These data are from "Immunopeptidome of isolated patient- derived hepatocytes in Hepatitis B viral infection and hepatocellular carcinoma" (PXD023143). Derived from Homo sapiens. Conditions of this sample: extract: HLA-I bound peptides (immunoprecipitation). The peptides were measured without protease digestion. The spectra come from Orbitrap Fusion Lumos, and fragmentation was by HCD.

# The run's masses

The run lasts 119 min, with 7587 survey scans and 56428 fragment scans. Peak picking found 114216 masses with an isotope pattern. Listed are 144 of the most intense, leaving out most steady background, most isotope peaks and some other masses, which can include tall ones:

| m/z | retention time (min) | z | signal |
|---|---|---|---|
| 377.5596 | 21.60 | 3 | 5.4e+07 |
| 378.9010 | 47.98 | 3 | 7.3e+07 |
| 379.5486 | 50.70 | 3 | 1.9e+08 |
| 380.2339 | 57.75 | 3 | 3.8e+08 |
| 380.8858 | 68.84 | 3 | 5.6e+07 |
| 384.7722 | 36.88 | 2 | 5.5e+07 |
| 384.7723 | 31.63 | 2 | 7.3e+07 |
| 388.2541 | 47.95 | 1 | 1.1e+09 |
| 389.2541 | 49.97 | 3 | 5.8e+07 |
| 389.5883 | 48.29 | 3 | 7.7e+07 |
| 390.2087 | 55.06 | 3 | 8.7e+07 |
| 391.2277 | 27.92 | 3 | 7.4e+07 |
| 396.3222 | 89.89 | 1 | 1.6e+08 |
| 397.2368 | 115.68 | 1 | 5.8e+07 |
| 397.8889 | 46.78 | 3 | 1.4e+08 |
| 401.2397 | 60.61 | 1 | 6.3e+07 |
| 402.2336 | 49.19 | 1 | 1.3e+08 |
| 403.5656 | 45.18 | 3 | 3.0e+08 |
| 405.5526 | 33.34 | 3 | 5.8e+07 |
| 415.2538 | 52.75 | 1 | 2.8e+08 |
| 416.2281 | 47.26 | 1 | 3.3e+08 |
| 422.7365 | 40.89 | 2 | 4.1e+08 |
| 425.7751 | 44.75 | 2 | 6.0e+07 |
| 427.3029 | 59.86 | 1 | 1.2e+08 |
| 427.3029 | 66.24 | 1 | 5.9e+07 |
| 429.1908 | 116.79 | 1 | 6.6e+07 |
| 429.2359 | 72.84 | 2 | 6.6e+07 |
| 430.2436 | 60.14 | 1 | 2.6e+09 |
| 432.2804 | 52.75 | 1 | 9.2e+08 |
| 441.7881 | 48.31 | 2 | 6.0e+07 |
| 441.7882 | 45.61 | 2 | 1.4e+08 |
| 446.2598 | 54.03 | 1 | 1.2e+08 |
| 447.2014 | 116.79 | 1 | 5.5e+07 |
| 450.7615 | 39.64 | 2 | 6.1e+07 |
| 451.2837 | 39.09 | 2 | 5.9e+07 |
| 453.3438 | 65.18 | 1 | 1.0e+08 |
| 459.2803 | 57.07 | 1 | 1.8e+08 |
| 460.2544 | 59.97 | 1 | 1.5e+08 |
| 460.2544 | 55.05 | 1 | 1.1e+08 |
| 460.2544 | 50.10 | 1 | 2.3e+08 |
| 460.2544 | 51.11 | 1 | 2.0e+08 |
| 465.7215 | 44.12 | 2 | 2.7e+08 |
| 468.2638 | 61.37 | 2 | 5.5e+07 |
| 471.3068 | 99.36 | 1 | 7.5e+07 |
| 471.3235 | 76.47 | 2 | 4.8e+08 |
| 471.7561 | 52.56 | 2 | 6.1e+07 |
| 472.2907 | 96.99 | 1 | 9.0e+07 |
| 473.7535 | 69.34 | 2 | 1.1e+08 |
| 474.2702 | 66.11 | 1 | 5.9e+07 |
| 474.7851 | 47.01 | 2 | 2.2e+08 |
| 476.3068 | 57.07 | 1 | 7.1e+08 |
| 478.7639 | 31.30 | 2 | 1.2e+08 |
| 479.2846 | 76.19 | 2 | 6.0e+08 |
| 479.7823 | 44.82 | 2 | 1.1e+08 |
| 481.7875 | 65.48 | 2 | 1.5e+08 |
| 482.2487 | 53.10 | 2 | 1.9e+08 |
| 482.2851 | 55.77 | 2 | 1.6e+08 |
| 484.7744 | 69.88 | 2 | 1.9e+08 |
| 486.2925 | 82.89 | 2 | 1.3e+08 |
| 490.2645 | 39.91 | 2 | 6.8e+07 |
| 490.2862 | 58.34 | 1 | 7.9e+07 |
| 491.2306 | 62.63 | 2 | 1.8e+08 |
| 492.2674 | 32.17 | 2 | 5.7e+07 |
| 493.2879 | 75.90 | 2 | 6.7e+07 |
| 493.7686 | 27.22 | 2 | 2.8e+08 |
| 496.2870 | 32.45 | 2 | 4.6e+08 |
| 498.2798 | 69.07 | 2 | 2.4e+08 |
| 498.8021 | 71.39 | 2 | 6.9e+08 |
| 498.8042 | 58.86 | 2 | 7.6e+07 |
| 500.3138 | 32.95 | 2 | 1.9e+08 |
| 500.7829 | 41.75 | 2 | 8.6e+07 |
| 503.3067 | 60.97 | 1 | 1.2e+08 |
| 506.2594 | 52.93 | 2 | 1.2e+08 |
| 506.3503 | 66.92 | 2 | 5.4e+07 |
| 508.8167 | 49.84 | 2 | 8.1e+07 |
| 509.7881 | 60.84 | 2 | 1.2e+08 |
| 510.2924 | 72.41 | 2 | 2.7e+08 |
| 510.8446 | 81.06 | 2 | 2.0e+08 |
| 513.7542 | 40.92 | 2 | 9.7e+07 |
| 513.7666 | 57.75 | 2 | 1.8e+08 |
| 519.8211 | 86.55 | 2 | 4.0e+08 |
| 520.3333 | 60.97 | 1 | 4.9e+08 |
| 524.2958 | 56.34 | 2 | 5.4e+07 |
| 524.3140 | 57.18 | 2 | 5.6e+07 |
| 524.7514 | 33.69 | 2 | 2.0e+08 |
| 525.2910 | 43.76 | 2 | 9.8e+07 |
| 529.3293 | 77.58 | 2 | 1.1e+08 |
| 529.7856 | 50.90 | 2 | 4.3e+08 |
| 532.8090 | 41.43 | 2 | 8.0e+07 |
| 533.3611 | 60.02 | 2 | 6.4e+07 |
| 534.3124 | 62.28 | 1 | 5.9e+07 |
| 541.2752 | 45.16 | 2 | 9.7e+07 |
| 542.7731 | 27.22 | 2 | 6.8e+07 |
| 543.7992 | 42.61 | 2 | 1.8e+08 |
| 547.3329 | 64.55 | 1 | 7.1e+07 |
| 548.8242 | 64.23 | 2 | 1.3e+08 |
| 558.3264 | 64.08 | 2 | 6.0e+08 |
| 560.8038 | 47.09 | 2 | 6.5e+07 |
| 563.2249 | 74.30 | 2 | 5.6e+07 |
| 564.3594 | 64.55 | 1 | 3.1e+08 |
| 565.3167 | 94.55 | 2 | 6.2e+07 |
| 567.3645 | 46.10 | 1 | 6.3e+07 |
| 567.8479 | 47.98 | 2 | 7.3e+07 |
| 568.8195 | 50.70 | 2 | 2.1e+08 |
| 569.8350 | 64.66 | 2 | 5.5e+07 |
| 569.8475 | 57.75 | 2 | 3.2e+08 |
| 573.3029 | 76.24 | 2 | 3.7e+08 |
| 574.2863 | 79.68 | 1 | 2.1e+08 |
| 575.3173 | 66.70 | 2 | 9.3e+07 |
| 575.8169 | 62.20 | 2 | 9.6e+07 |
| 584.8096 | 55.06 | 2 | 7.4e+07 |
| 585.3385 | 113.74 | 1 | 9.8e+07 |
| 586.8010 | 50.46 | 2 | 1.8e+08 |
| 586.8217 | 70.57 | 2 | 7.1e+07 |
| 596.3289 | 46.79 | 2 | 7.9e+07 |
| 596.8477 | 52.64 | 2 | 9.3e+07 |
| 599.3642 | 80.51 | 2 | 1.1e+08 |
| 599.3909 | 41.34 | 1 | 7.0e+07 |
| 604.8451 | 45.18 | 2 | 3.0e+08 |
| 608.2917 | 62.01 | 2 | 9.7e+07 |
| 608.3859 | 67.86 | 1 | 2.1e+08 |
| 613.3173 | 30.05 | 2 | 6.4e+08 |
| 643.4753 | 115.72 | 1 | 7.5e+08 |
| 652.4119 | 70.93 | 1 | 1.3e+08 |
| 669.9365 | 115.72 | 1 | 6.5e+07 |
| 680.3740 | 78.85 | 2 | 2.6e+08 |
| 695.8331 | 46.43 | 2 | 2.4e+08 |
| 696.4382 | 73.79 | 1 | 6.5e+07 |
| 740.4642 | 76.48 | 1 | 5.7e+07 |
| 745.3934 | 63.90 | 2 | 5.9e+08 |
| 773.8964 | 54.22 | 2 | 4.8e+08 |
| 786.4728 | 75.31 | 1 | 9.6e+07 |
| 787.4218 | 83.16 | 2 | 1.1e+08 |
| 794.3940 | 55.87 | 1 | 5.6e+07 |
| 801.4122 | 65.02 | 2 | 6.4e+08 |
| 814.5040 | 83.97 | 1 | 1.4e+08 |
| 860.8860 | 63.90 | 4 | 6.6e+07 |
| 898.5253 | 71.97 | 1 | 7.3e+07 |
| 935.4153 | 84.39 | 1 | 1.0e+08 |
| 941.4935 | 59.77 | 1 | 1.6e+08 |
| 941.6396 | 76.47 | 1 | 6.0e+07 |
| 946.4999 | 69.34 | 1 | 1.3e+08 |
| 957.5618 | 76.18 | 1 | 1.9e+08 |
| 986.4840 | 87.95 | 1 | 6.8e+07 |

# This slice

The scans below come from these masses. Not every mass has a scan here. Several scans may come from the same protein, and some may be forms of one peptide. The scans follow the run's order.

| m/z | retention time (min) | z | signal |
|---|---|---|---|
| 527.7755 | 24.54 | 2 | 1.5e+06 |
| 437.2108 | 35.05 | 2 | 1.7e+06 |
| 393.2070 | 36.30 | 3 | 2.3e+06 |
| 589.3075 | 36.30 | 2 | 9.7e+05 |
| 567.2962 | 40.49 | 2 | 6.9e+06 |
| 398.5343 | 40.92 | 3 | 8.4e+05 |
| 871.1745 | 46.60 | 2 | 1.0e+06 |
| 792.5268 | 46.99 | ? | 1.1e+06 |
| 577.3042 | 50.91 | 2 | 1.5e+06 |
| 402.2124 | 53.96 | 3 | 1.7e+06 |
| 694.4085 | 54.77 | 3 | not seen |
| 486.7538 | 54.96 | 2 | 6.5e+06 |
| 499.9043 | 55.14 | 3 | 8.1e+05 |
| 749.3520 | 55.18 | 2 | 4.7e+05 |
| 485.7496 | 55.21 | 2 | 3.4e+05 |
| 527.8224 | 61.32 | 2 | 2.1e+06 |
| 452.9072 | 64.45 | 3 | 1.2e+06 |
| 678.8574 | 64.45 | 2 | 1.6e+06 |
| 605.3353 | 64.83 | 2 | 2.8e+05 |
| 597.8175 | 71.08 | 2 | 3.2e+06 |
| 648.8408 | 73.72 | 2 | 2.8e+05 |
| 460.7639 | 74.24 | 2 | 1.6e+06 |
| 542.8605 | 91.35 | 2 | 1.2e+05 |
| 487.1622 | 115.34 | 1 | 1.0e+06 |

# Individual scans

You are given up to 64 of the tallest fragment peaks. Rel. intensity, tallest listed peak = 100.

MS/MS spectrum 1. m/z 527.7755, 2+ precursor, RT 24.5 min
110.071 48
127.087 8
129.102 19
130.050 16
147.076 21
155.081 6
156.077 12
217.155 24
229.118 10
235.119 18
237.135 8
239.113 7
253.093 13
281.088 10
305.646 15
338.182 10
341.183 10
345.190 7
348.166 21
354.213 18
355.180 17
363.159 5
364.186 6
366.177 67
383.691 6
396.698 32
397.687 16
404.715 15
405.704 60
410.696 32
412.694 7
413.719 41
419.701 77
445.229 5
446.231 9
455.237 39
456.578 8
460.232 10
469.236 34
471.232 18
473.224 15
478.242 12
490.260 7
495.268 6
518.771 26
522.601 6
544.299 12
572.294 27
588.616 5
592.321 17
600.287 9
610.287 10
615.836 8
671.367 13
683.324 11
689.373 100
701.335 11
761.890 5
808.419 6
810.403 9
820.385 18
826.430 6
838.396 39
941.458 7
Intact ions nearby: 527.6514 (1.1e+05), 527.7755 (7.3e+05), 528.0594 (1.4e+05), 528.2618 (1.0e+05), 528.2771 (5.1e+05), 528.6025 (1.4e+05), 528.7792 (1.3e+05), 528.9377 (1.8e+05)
Assignment: IDHPHTHVV (99%)
From: Cyclin-T1 (CCNT1, O60563)
What each peak is: 217.155 [y2 +VV], 354.213 [y3 +H], 592.321 [y5 +HT], 689.373 [y6 +P], 345.190 [y6^2], 826.430 [y7 +H], 413.719 [y7^2], 941.458 [y8 +D], 471.232 [y8^2], 229.118 [b2 +ID], 366.177 [b3 +H], 600.287 [b5 +PH], 701.335 [b6 +T], 838.396 [b7 +H], 419.701 [b7^2], 469.236 [b8^2 +V], 671.367 [y6-18], 808.419 [y7-18], 404.715 [y7-18^2], 348.166 [b3-18], 683.324 [b6-18], 820.385 [b7-18], 410.696 [b7-18^2], 460.232 [b8-18^2], 338.182 [a3], 572.294 [a5], 810.403 [a7], 518.771 [precursor-18^2], 235.119 [int(HP)], 237.135 [int(HV)], 239.113 [int(HT)], 253.093 [int(DH)], 473.224 [int(HPHT)], 110.071 [imm(H)]

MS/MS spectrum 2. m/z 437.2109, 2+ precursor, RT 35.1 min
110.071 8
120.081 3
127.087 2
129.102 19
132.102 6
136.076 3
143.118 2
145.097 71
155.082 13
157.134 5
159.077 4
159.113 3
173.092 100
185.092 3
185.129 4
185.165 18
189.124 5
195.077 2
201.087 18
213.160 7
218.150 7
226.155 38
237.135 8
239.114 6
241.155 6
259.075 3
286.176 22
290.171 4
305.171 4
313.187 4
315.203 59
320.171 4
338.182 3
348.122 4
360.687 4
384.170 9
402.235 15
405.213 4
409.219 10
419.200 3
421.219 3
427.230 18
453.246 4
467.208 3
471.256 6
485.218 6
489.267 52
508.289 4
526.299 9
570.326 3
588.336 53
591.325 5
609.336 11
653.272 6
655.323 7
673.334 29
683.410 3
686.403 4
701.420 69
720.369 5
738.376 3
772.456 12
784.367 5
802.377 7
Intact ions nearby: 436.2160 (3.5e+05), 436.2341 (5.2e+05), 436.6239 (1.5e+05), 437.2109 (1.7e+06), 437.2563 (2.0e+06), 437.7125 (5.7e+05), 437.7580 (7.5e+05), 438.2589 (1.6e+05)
Assignment: AEM[Oxidation]VHTGL (99%)
From: Adenylyl cyclase-associated protein 1 (CAP1, Q01518)
What each peak is: 132.102 [y1 +L], 189.124 [y2 +G], 290.171 [y3 +T], 427.230 [y4 +H], 526.299 [y5 +V], 673.334 [y6 +M[Oxidation]], 802.377 [y7 +E], 201.087 [b2 +AE], 348.122 [b3 +M[Oxidation]], 409.219 [y4-18], 508.289 [y5-18], 609.336 [y6-64], 655.323 [y6-18], 738.376 [y7-64], 784.367 [y7-18], 173.092 [a2], 405.213 [precursor-64^2], 320.171 [int(VHT-18)], 338.182 [int(VHT)], 384.170 [int(M[Oxidation]VH)], 485.218 [int(M[Oxidation]VHT)], 110.071 [imm(H)]

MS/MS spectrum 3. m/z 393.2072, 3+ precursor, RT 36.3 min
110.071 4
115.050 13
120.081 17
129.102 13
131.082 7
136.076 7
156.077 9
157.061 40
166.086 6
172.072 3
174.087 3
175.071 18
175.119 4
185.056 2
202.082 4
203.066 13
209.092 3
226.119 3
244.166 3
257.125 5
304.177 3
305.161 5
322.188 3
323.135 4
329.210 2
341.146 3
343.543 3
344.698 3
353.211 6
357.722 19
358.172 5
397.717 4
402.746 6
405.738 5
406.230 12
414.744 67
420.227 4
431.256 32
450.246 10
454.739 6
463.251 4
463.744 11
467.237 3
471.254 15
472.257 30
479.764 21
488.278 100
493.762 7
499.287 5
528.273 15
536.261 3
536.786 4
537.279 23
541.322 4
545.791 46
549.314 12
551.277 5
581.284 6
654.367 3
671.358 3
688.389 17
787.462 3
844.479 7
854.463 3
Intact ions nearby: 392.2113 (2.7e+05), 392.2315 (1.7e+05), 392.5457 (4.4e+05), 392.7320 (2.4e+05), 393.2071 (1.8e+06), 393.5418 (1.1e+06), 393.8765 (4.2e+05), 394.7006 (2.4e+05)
Assignment: SDNGVRVQRF (99%)
From: Succinate--CoA ligase [GDP-forming] subunit beta, mitochondrial (SUCLG2, Q96I99)
What each peak is: 166.086 [y1 +F], 322.188 [y2 +R], 450.246 [y3 +Q], 549.314 [y4 +V], 353.211 [y5^2 +R], 402.746 [y6^2 +V], 431.256 [y7^2 +G], 488.278 [y8^2 +N], 545.791 [y9^2 +D], 203.066 [b2 +SD], 304.177 [y2-18], 305.161 [y2-17], 688.389 [y5-17], 344.698 [y5-17^2], 787.462 [y6-17], 844.479 [y7-17], 479.764 [y8-17^2], 536.786 [y9-18^2], 537.279 [y9-17^2], 185.056 [b2-18], 175.071 [a2], 172.072 [int(NG)], 120.081 [imm(F)]

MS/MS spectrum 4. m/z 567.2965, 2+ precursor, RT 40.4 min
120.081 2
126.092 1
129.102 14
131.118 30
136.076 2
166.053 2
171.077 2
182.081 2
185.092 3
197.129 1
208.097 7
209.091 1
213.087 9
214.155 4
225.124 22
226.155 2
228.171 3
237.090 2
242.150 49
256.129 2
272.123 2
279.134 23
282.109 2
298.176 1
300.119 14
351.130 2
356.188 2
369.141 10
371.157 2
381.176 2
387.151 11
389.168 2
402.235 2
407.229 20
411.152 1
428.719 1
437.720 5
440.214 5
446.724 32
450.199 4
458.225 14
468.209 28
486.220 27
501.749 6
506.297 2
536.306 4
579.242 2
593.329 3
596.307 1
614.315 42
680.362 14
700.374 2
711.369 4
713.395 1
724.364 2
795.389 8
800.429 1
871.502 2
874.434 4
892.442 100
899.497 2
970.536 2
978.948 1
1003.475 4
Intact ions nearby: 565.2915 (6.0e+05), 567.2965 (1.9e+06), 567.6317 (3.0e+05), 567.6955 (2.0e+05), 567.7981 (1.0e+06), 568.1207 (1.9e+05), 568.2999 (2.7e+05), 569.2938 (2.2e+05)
Assignment: IQPDSSVKPY (99%)
From: Fibrinogen beta chain (FGB, P02675)
What each peak is: 182.081 [y1 +Y], 279.134 [y2 +P], 407.229 [y3 +K], 506.297 [y4 +V], 593.329 [y5 +S], 680.362 [y6 +S], 795.389 [y7 +D], 892.442 [y8 +P], 446.724 [y8^2], 242.150 [b2 +IQ], 874.434 [y8-18], 437.720 [y8-18^2], 1003.475 [y9-17], 501.749 [y9-18^2], 225.124 [b2-17], 214.155 [a2], 185.092 [int(PD-28)], 213.087 [int(PD)], 226.155 [int(KP)], 228.171 [int(VK)], 282.109 [int(PDS-18)], 300.119 [int(PDS)], 387.151 [int(PDSS)], 389.168 [int(DSSV)], 402.235 [int(SSVK)], 486.220 [int(PDSSV)], 614.315 [int(PDSSVK)], 136.076 [imm(Y)]

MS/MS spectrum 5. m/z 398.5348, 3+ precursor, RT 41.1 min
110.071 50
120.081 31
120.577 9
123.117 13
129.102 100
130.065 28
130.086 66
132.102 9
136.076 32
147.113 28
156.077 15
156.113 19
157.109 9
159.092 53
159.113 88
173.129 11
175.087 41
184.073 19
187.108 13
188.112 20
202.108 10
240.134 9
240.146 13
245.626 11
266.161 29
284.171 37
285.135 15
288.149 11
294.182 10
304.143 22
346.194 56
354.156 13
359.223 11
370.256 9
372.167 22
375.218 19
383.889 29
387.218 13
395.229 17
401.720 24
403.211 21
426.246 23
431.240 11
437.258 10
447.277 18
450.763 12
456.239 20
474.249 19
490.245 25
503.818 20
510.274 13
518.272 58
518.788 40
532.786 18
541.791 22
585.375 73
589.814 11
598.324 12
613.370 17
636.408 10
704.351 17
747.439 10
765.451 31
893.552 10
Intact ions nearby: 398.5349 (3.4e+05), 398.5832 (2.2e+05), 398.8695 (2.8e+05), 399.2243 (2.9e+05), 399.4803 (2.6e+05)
Assignment: RM[Oxidation]VSWSFHK (99%)
From: Fibrinogen beta chain (FGB, P02675)
What each peak is: 147.113 [y1 +K], 284.171 [y2 +H], 431.240 [y3 +F], 518.272 [y4 +S], 704.351 [y5 +W], 304.143 [b2 +RM[Oxidation]], 403.211 [b3 +V], 202.108 [b3^2], 490.245 [b4 +S], 245.626 [b4^2], 129.102 [y1-18], 130.086 [y1-17], 266.161 [y2-18], 240.146 [b2-64], 426.246 [b4-64], 375.218 [a3], 354.156 [int(SFH-18)], 372.167 [int(SFH)], 110.071 [imm(H)], 120.081 [imm(F)], 159.092 [imm(W)]

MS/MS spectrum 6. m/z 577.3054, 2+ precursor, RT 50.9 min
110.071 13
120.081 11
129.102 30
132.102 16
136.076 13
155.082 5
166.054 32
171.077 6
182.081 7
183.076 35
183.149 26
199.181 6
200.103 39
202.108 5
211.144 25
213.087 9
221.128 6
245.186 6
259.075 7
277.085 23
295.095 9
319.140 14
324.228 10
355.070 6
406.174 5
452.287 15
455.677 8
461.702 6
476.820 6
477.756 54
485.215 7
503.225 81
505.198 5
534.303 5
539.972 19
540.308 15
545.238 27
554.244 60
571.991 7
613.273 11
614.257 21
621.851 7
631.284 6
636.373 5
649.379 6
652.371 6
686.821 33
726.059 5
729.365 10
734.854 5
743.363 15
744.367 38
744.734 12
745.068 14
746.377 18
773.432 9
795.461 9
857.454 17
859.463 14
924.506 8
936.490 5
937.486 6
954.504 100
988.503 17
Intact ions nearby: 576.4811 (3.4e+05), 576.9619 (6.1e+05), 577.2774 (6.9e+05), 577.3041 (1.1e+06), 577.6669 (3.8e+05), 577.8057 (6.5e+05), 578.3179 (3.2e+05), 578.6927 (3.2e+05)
Assignment: AQPLLQPSHY (99%)
From: Signal transducer and activator of transcription 6 (STAT6, P42226)
What each peak is: 182.081 [y1 +Y], 319.140 [y2 +H], 406.174 [y3 +S], 503.225 [y4 +P], 631.284 [y5 +Q], 744.367 [y6 +L], 857.454 [y7 +L], 954.504 [y8 +P], 477.756 [y8^2], 200.103 [b2 +AQ], 485.215 [y4-18], 613.273 [y5-18], 614.257 [y5-17], 936.490 [y8-18], 937.486 [y8-17], 183.076 [b2-17], 183.149 [int(PL-28)], 211.144 [int(PL)], 324.228 [int(PLL)], 452.287 [int(QPLL)], 636.373 [int(PLLQPS)], 110.071 [imm(H)], 136.076 [imm(Y)]

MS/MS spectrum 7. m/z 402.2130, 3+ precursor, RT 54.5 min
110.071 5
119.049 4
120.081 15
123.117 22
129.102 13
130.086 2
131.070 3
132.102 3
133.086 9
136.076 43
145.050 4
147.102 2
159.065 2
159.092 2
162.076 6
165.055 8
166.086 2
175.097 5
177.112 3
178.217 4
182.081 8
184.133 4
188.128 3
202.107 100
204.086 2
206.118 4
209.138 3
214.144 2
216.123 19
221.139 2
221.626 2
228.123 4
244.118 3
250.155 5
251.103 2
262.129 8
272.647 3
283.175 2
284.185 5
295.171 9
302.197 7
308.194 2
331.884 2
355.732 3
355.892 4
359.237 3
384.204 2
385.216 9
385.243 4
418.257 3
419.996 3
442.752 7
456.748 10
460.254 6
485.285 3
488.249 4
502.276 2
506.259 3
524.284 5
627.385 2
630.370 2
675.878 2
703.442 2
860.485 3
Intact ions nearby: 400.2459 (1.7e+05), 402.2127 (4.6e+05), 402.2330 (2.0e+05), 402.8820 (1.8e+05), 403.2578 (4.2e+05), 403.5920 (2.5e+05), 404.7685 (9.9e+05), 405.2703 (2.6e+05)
Assignment: KLKEFVDYY (85%)
From: Lysine-specific demethylase PHF2 (PHF2, O75151)
What each peak is: 182.081 [y1 +Y], 860.485 [b7], 120.081 [imm(F)], 136.076 [imm(Y)]

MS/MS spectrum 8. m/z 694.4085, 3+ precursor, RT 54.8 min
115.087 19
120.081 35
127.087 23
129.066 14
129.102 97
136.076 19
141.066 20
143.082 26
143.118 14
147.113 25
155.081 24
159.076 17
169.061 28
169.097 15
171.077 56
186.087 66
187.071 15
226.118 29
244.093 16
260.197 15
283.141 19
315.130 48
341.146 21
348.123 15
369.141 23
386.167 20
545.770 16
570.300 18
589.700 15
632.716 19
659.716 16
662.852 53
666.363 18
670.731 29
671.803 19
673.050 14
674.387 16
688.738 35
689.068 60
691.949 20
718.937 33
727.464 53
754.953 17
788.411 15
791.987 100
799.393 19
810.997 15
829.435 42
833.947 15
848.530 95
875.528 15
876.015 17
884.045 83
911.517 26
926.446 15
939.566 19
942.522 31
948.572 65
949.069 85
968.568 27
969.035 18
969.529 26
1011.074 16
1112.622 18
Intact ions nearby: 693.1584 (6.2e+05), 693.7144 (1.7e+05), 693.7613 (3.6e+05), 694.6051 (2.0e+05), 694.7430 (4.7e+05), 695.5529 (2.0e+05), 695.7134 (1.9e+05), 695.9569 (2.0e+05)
Assignment: ANEALEAAKRLNAKEIVLK (90%)
From: Succinate--CoA ligase [GDP-forming] subunit beta, mitochondrial (SUCLG2, Q96I99)
What each peak is: 147.113 [y1 +K], 260.197 [y2 +L], 691.949 [y12^2], 727.464 [y13^2 +A], 791.987 [y14^2 +E], 848.530 [y15^2 +L], 884.045 [y16^2 +A], 589.700 [y16^3], 948.572 [y17^2 +E], 632.716 [y17^3], 670.731 [y18^3 +N], 186.087 [b2 +AN], 315.130 [b3 +E], 386.167 [b4 +A], 911.517 [b17^2], 129.102 [y1-18], 875.528 [y16-17^2], 939.566 [y17-18^2], 169.061 [b2-17], 369.141 [b4-17], 688.738 [precursor-17^3], 689.068 [precursor-17^3 isotope], 949.069 [y17^2 isotope]

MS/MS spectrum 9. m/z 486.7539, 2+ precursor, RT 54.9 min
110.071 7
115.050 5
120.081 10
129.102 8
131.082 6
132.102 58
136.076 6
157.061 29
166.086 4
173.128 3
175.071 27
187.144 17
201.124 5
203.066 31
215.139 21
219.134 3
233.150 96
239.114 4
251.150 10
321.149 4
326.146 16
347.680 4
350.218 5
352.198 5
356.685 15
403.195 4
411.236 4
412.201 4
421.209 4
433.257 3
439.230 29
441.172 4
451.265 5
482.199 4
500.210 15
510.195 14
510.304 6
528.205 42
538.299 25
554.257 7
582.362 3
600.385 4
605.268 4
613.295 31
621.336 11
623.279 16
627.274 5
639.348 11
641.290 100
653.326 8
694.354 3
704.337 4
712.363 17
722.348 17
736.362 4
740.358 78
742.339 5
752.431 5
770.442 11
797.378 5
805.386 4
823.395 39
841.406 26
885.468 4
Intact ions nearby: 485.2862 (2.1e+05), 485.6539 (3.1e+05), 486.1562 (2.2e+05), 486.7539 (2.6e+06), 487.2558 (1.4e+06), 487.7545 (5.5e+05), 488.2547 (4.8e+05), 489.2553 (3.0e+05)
Assignment: SDSTHLVTL (99%)
From: Kelch-like protein 9 (KLHL9, Q9P2J3)
What each peak is: 132.102 [y1 +L], 233.150 [y2 +T], 582.362 [y5 +HLV], 770.442 [y7 +ST], 885.468 [y8 +D], 203.066 [b2 +SD], 528.205 [b5 +STH], 641.290 [b6 +L], 321.149 [b6^2], 740.358 [b7 +V], 841.406 [b8 +T], 421.209 [b8^2], 215.139 [y2-18], 752.431 [y7-18], 510.195 [b5-18], 623.279 [b6-18], 722.348 [b7-18], 823.395 [b8-18], 412.201 [b8-18^2], 175.071 [a2], 500.210 [a5], 613.295 [a6], 712.363 [a7], 173.128 [int(VT-28)], 201.124 [int(VT)], 239.114 [int(TH)], 251.150 [int(HL)], 326.146 [int(STH)], 350.218 [int(HLV)], 352.198 [int(THL)], 439.230 [int(STHL)], 441.172 [int(DSTH)], 451.265 [int(THLV)], 110.071 [imm(H)]

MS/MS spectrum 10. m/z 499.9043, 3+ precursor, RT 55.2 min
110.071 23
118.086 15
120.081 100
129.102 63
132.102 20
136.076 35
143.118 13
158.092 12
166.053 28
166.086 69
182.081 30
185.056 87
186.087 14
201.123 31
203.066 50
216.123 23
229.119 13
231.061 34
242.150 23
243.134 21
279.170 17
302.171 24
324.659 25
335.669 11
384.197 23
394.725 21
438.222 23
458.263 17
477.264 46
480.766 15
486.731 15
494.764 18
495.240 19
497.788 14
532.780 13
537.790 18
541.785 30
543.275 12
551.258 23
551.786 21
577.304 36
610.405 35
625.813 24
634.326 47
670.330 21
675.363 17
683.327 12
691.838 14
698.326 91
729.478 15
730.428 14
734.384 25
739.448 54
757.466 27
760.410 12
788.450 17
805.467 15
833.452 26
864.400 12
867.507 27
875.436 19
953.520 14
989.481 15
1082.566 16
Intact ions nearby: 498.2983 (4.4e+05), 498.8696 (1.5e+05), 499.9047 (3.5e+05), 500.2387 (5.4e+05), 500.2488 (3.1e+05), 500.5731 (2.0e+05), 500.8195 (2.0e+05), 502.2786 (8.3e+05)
Assignment: DDNAEFRQKDIF (99%)
From: Succinate--CoA ligase [GDP-forming] subunit beta, mitochondrial (SUCLG2, Q96I99)
What each peak is: 166.086 [y1 +F], 279.170 [y2 +I], 953.520 [y7], 477.264 [y7^2], 1082.566 [y8 +E], 541.785 [y8^2], 577.304 [y9^2 +A], 634.326 [y10^2 +N], 691.838 [y11^2 +D], 231.061 [b2 +DD], 394.725 [y6-18^2], 532.780 [y8-18^2], 625.813 [y10-17^2], 683.327 [y11-17^2], 203.066 [a2], 120.081 [imm(F)]

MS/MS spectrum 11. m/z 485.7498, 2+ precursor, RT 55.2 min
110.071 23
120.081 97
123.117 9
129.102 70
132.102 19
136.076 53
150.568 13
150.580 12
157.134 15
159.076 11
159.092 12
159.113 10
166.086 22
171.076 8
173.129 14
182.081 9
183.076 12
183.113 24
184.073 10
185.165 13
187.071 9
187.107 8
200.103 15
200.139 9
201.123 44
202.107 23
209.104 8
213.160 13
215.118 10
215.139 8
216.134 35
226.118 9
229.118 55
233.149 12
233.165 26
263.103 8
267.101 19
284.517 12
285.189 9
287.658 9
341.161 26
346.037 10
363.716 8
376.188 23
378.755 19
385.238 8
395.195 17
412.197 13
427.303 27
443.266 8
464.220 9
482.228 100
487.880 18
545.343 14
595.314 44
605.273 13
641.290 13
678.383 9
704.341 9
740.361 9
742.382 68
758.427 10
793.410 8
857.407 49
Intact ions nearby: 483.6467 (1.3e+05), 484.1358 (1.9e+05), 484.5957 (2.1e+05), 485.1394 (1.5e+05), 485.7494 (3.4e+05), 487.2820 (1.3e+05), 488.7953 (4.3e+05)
Assignment: IDFLSKTM[Oxidation] (99%)
From: Ras-related protein Rab-6A (RAB6A, P20340) (or a close relative)
What each peak is: 267.101 [y2 +TM[Oxidation]], 395.195 [y3 +K], 482.228 [y4 +S], 595.314 [y5 +L], 742.382 [y6 +F], 857.407 [y7 +D], 229.118 [b2 +ID], 376.188 [b3 +F], 464.220 [y4-18], 678.383 [y6-64], 793.410 [y7-64], 201.123 [a2], 120.081 [imm(F)]

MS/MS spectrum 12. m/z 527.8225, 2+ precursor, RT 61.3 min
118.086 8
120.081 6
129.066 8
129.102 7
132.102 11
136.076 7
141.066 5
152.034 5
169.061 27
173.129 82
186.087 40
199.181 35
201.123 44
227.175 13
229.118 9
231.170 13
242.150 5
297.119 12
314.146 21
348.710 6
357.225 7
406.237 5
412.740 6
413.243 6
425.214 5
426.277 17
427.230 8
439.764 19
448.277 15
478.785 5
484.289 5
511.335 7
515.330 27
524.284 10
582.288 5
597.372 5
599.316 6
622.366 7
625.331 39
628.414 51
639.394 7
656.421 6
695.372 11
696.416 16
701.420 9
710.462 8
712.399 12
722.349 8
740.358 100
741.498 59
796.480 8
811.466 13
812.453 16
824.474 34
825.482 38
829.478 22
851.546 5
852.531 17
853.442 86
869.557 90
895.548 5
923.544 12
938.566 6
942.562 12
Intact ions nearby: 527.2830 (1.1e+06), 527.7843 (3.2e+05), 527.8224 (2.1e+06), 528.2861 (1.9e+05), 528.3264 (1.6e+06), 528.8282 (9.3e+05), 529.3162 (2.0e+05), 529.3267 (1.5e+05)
Assignment: GQQLLRQVL (99%)
From: Epithelial splicing regulatory protein 2 (ESRP2, Q9H6T0)
What each peak is: 132.102 [y1 +L], 231.170 [y2 +V], 515.330 [y4 +RQ], 628.414 [y5 +L], 741.498 [y6 +L], 869.557 [y7 +Q], 186.087 [b2 +GQ], 314.146 [b3 +Q], 427.230 [b4 +L], 696.416 [b6 +LR], 348.710 [b6^2], 824.474 [b7 +Q], 412.740 [b7^2], 923.544 [b8 +V], 852.531 [y7-17], 169.061 [b2-17], 297.119 [b3-17], 796.480 [a7], 895.548 [a8], 511.335 [int(QLLR)]
Probably co-isolated: SLIDTVRSY, charge 2, m/z 527.28; its peaks: 201.123 [b2], 425.214 [y3], 524.284 [y4], 625.331 [y5], 740.358 [y6], 853.442 [y7]

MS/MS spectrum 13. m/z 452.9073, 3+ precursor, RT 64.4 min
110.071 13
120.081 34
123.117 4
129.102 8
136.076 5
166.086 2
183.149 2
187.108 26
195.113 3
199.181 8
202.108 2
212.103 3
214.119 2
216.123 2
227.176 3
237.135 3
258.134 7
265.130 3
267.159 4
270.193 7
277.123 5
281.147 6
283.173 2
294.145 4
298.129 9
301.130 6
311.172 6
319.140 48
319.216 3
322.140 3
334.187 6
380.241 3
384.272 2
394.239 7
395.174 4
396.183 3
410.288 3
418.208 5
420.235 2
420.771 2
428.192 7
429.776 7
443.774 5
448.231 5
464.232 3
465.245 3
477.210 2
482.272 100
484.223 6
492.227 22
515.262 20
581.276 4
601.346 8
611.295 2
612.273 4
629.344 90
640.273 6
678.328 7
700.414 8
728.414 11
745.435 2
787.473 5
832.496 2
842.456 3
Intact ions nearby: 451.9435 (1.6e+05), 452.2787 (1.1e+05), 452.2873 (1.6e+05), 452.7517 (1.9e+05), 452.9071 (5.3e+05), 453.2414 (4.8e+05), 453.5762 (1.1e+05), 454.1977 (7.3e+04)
Assignment: RLPDFVNPVHY (99%)
From: Glutamyl aminopeptidase (ENPEP, Q07075)
What each peak is: 319.140 [y2 +HY], 418.208 [y3 +V], 515.262 [y4 +P], 258.134 [y4^2], 270.193 [b2 +RL], 482.272 [b4 +PD], 629.344 [b5 +F], 728.414 [b6 +V], 842.456 [b7 +N], 301.130 [y2-18], 612.273 [y5-17], 465.245 [b4-17], 601.346 [a5], 700.414 [a6], 212.103 [int(NP)], 214.119 [int(VN)], 237.135 [int(VH)], 311.172 [int(VNP)], 334.187 [int(PVH)], 448.231 [int(NPVH)], 110.071 [imm(H)], 120.081 [imm(F)], 136.076 [imm(Y)]

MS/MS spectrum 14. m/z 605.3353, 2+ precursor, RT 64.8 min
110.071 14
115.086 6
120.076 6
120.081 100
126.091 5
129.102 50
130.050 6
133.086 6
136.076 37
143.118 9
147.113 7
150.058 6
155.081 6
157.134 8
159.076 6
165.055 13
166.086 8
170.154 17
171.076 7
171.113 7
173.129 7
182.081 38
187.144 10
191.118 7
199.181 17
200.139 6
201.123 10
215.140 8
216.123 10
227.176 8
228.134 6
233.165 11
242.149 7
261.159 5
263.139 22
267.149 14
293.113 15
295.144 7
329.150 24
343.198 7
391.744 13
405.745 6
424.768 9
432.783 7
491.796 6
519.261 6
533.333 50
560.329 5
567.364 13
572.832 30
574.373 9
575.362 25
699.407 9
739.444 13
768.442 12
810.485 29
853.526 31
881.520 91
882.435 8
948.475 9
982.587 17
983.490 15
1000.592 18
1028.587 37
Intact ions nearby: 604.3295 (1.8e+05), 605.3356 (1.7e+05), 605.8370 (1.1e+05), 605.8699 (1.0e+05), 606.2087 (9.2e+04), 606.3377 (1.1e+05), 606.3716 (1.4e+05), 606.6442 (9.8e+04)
Assignment: ILAREGVAAFY (99%)
From: Mitochondrial adenyl nucleotide antiporter SLC25A25 (SLC25A25, Q6KCM7)
What each peak is: 182.081 [y1 +Y], 329.150 [y2 +F], 983.490 [y9], 227.176 [b2 +IL], 739.444 [b7], 810.485 [b8 +A], 405.745 [b8^2], 881.520 [b9 +A], 1028.587 [b10 +F], 199.181 [a2], 853.526 [a9], 1000.592 [a10], 143.118 [int(VA-28)], 171.113 [int(VA)], 228.134 [int(GVA)], 242.149 [int(VAA)], 120.081 [imm(F)], 136.076 [imm(Y)]

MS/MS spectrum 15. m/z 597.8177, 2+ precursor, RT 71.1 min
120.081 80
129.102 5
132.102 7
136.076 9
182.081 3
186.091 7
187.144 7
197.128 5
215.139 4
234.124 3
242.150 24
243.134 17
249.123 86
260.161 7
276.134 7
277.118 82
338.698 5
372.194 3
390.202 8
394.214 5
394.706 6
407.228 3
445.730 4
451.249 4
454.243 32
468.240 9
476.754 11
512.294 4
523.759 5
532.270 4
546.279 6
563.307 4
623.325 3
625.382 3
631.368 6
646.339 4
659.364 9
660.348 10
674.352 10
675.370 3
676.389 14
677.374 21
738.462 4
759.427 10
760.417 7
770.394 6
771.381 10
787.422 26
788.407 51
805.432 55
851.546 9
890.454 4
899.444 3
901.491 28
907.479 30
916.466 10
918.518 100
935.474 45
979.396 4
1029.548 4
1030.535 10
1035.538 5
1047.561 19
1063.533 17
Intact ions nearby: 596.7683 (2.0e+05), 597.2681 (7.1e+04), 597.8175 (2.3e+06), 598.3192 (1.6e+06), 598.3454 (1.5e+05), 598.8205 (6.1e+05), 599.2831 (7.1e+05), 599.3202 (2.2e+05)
Assignment: FELQRNFQL (99%)
From: Inhibitor of growth protein 4 (ING4, Q9UNL4)
What each peak is: 132.102 [y1 +L], 260.161 [y2 +Q], 407.228 [y3 +F], 677.374 [y5 +RN], 805.432 [y6 +Q], 918.518 [y7 +L], 1047.561 [y8 +E], 277.118 [b2 +FE], 390.202 [b3 +L], 788.407 [b6 +QRN], 394.706 [b6^2], 935.474 [b7 +F], 468.240 [b7^2], 1063.533 [b8 +Q], 532.270 [b8^2], 242.150 [y2-18], 243.134 [y2-17], 660.348 [y5-17], 901.491 [y7-17], 451.249 [y7-17^2], 1029.548 [y8-18], 1030.535 [y8-17], 372.194 [b3-18], 770.394 [b6-18], 771.381 [b6-17], 523.759 [b8-17^2], 249.123 [a2], 907.479 [a7], 1035.538 [a8], 276.134 [int(FQ)], 512.294 [int(LQRN)], 546.279 [int(QRNF)], 120.081 [imm(F)]

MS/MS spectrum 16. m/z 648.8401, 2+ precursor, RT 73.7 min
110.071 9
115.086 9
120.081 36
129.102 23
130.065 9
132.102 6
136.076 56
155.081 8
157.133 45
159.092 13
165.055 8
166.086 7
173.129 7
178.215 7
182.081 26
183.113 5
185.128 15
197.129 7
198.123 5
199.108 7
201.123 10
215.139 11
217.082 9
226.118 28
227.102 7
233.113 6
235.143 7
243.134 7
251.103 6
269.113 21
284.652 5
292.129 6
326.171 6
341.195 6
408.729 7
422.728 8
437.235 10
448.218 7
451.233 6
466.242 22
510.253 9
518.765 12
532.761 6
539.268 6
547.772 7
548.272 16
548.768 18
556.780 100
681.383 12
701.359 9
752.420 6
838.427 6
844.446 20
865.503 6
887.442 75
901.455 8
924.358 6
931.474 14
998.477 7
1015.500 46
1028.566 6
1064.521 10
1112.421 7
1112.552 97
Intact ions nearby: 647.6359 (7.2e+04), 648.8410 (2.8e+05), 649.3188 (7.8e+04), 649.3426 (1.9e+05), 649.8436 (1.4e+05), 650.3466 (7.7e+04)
Assignment: ALPQWRIYSY (99%)
From: Claudin-1 (CLDN1, O95832)
What each peak is: 182.081 [y1 +Y], 269.113 [y2 +S], 701.359 [y5 +RIY], 887.442 [y6 +W], 1015.500 [y7 +Q], 1112.552 [y8 +P], 556.780 [y8^2], 185.128 [b2 +AL], 752.420 [b6], 865.503 [b7 +I], 1028.566 [b8 +Y], 251.103 [y2-18], 998.477 [y7-17], 547.772 [y8-18^2], 548.272 [y8-17^2], 157.133 [a2], 198.123 [int(PQ-28)], 226.118 [int(PQ)], 681.383 [int(PQWRI)], 844.446 [int(PQWRIY)], 136.076 [imm(Y)], 159.092 [imm(W)], 548.768 [y8-17^2 isotope]

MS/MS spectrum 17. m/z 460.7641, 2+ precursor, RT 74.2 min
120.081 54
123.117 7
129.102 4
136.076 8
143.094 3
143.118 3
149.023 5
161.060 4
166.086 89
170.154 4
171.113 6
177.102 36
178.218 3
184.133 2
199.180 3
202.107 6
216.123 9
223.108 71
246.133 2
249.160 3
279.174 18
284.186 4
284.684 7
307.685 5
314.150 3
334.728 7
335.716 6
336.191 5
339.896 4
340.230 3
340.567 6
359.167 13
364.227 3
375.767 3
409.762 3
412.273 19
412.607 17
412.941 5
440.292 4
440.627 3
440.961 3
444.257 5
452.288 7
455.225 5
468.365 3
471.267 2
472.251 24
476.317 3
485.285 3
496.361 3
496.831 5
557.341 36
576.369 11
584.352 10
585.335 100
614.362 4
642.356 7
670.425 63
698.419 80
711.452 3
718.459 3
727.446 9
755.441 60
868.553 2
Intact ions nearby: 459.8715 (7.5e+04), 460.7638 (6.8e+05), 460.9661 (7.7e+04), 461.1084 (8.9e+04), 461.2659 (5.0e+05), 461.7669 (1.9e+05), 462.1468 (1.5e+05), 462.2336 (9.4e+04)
Assignment: SDRLIIGF (99%)
From: Signal transducer and activator of transcription 6 (STAT6, P42226)
What each peak is: 166.086 [y1 +F], 223.108 [y2 +G], 336.191 [y3 +I], 718.459 [y6 +RLI], 359.167 [b3 +SDR], 472.251 [b4 +L], 585.335 [b5 +I], 698.419 [b6 +I], 755.441 [b7 +G], 455.225 [b4-17], 444.257 [a4], 557.341 [a5], 670.425 [a6], 727.446 [a7], 143.118 [int(IG-28)], 171.113 [int(IG)], 496.361 [int(RLII)], 120.081 [imm(F)]

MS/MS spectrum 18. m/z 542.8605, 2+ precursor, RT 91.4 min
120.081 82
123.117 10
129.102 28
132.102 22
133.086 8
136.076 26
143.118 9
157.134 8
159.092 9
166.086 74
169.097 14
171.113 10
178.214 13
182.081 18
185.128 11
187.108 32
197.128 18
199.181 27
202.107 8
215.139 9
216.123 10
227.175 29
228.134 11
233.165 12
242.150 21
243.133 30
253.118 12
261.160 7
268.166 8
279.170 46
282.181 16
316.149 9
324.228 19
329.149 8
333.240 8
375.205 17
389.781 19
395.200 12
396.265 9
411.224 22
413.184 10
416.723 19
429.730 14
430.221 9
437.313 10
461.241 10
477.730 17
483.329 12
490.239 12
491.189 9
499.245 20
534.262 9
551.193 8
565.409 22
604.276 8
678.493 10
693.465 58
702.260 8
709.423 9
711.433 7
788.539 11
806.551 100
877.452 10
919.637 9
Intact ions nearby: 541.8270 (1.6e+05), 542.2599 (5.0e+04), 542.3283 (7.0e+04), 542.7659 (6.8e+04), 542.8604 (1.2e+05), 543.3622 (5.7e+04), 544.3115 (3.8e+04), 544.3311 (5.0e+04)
Assignment: LQKPLLILF (60%); or PILLKQIFI (15%)
More than one sequence is compatible with the scan.
What each peak is, assuming the first: 166.086 [y1 +F], 279.170 [y2 +L], 242.150 [b2 +LQ], 693.465 [b6], 806.551 [b7 +I], 919.637 [b8 +L], 261.160 [y2-18], 282.181 [b5-17^2], 788.539 [b7-18], 324.228 [int(PLL)], 437.313 [int(PLLI)], 120.081 [imm(F)]

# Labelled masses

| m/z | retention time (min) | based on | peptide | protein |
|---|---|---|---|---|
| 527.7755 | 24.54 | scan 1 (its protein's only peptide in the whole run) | IDHPHTHVV | CCNT1 (rests on one peptide) |
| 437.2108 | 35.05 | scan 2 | AEM[Oxidation]VHTGL | CAP1 |
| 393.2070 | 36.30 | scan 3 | SDNGVRVQRF | SUCLG2 |
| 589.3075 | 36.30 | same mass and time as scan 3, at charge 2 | SDNGVRVQRF | SUCLG2 |
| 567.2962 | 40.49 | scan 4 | IQPDSSVKPY | FGB |
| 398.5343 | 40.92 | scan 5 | RM[Oxidation]VSWSFHK | FGB |
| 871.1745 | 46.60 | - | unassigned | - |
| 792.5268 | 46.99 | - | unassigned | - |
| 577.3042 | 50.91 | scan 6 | AQPLLQPSHY | STAT6 |
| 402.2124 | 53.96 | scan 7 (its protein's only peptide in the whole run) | KLKEFVDYY | PHF2 (rests on one peptide) |
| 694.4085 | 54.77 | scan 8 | ANEALEAAKRLNAKEIVLK | SUCLG2 |
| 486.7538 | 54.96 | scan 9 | SDSTHLVTL | KLHL9 |
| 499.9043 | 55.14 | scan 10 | DDNAEFRQKDIF | SUCLG2 |
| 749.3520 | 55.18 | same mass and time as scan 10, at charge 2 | DDNAEFRQKDIF | SUCLG2 |
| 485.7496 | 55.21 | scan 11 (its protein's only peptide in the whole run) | IDFLSKTM[Oxidation] | RAB6A (or a close relative) (rests on one peptide) |
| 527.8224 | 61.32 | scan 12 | GQQLLRQVL | ESRP2 |
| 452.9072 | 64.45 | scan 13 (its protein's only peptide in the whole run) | RLPDFVNPVHY | ENPEP (rests on one peptide) |
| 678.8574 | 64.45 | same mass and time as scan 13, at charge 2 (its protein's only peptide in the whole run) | RLPDFVNPVHY | ENPEP (rests on one peptide) |
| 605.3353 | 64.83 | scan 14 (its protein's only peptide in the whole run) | ILAREGVAAFY | SLC25A25 (rests on one peptide) |
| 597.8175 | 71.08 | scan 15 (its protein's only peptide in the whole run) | FELQRNFQL | ING4 (rests on one peptide) |
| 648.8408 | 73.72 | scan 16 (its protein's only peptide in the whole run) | ALPQWRIYSY | CLDN1 (rests on one peptide) |
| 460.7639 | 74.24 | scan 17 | SDRLIIGF | STAT6 |
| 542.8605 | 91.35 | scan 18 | LQKPLLILF (uncertain) | - |
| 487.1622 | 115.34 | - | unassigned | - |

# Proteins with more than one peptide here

- Scans 3, 8 and 10: 3 peptides of Succinate--CoA ligase [GDP-forming] subunit beta, mitochondrial (SUCLG2, Q96I99). These scans cover residues 50-59, 65-83 and 263-274 of its 432 residues.
- Scans 4 and 5: 2 peptides of Fibrinogen beta chain (FGB, P02675). These scans cover residues 3-11 and 257-266 of its 491 residues.
- Scans 6 and 17: 2 peptides of Signal transducer and activator of transcription 6 (STAT6, P42226). These scans cover residues 534-541 and 820-829 of its 847 residues.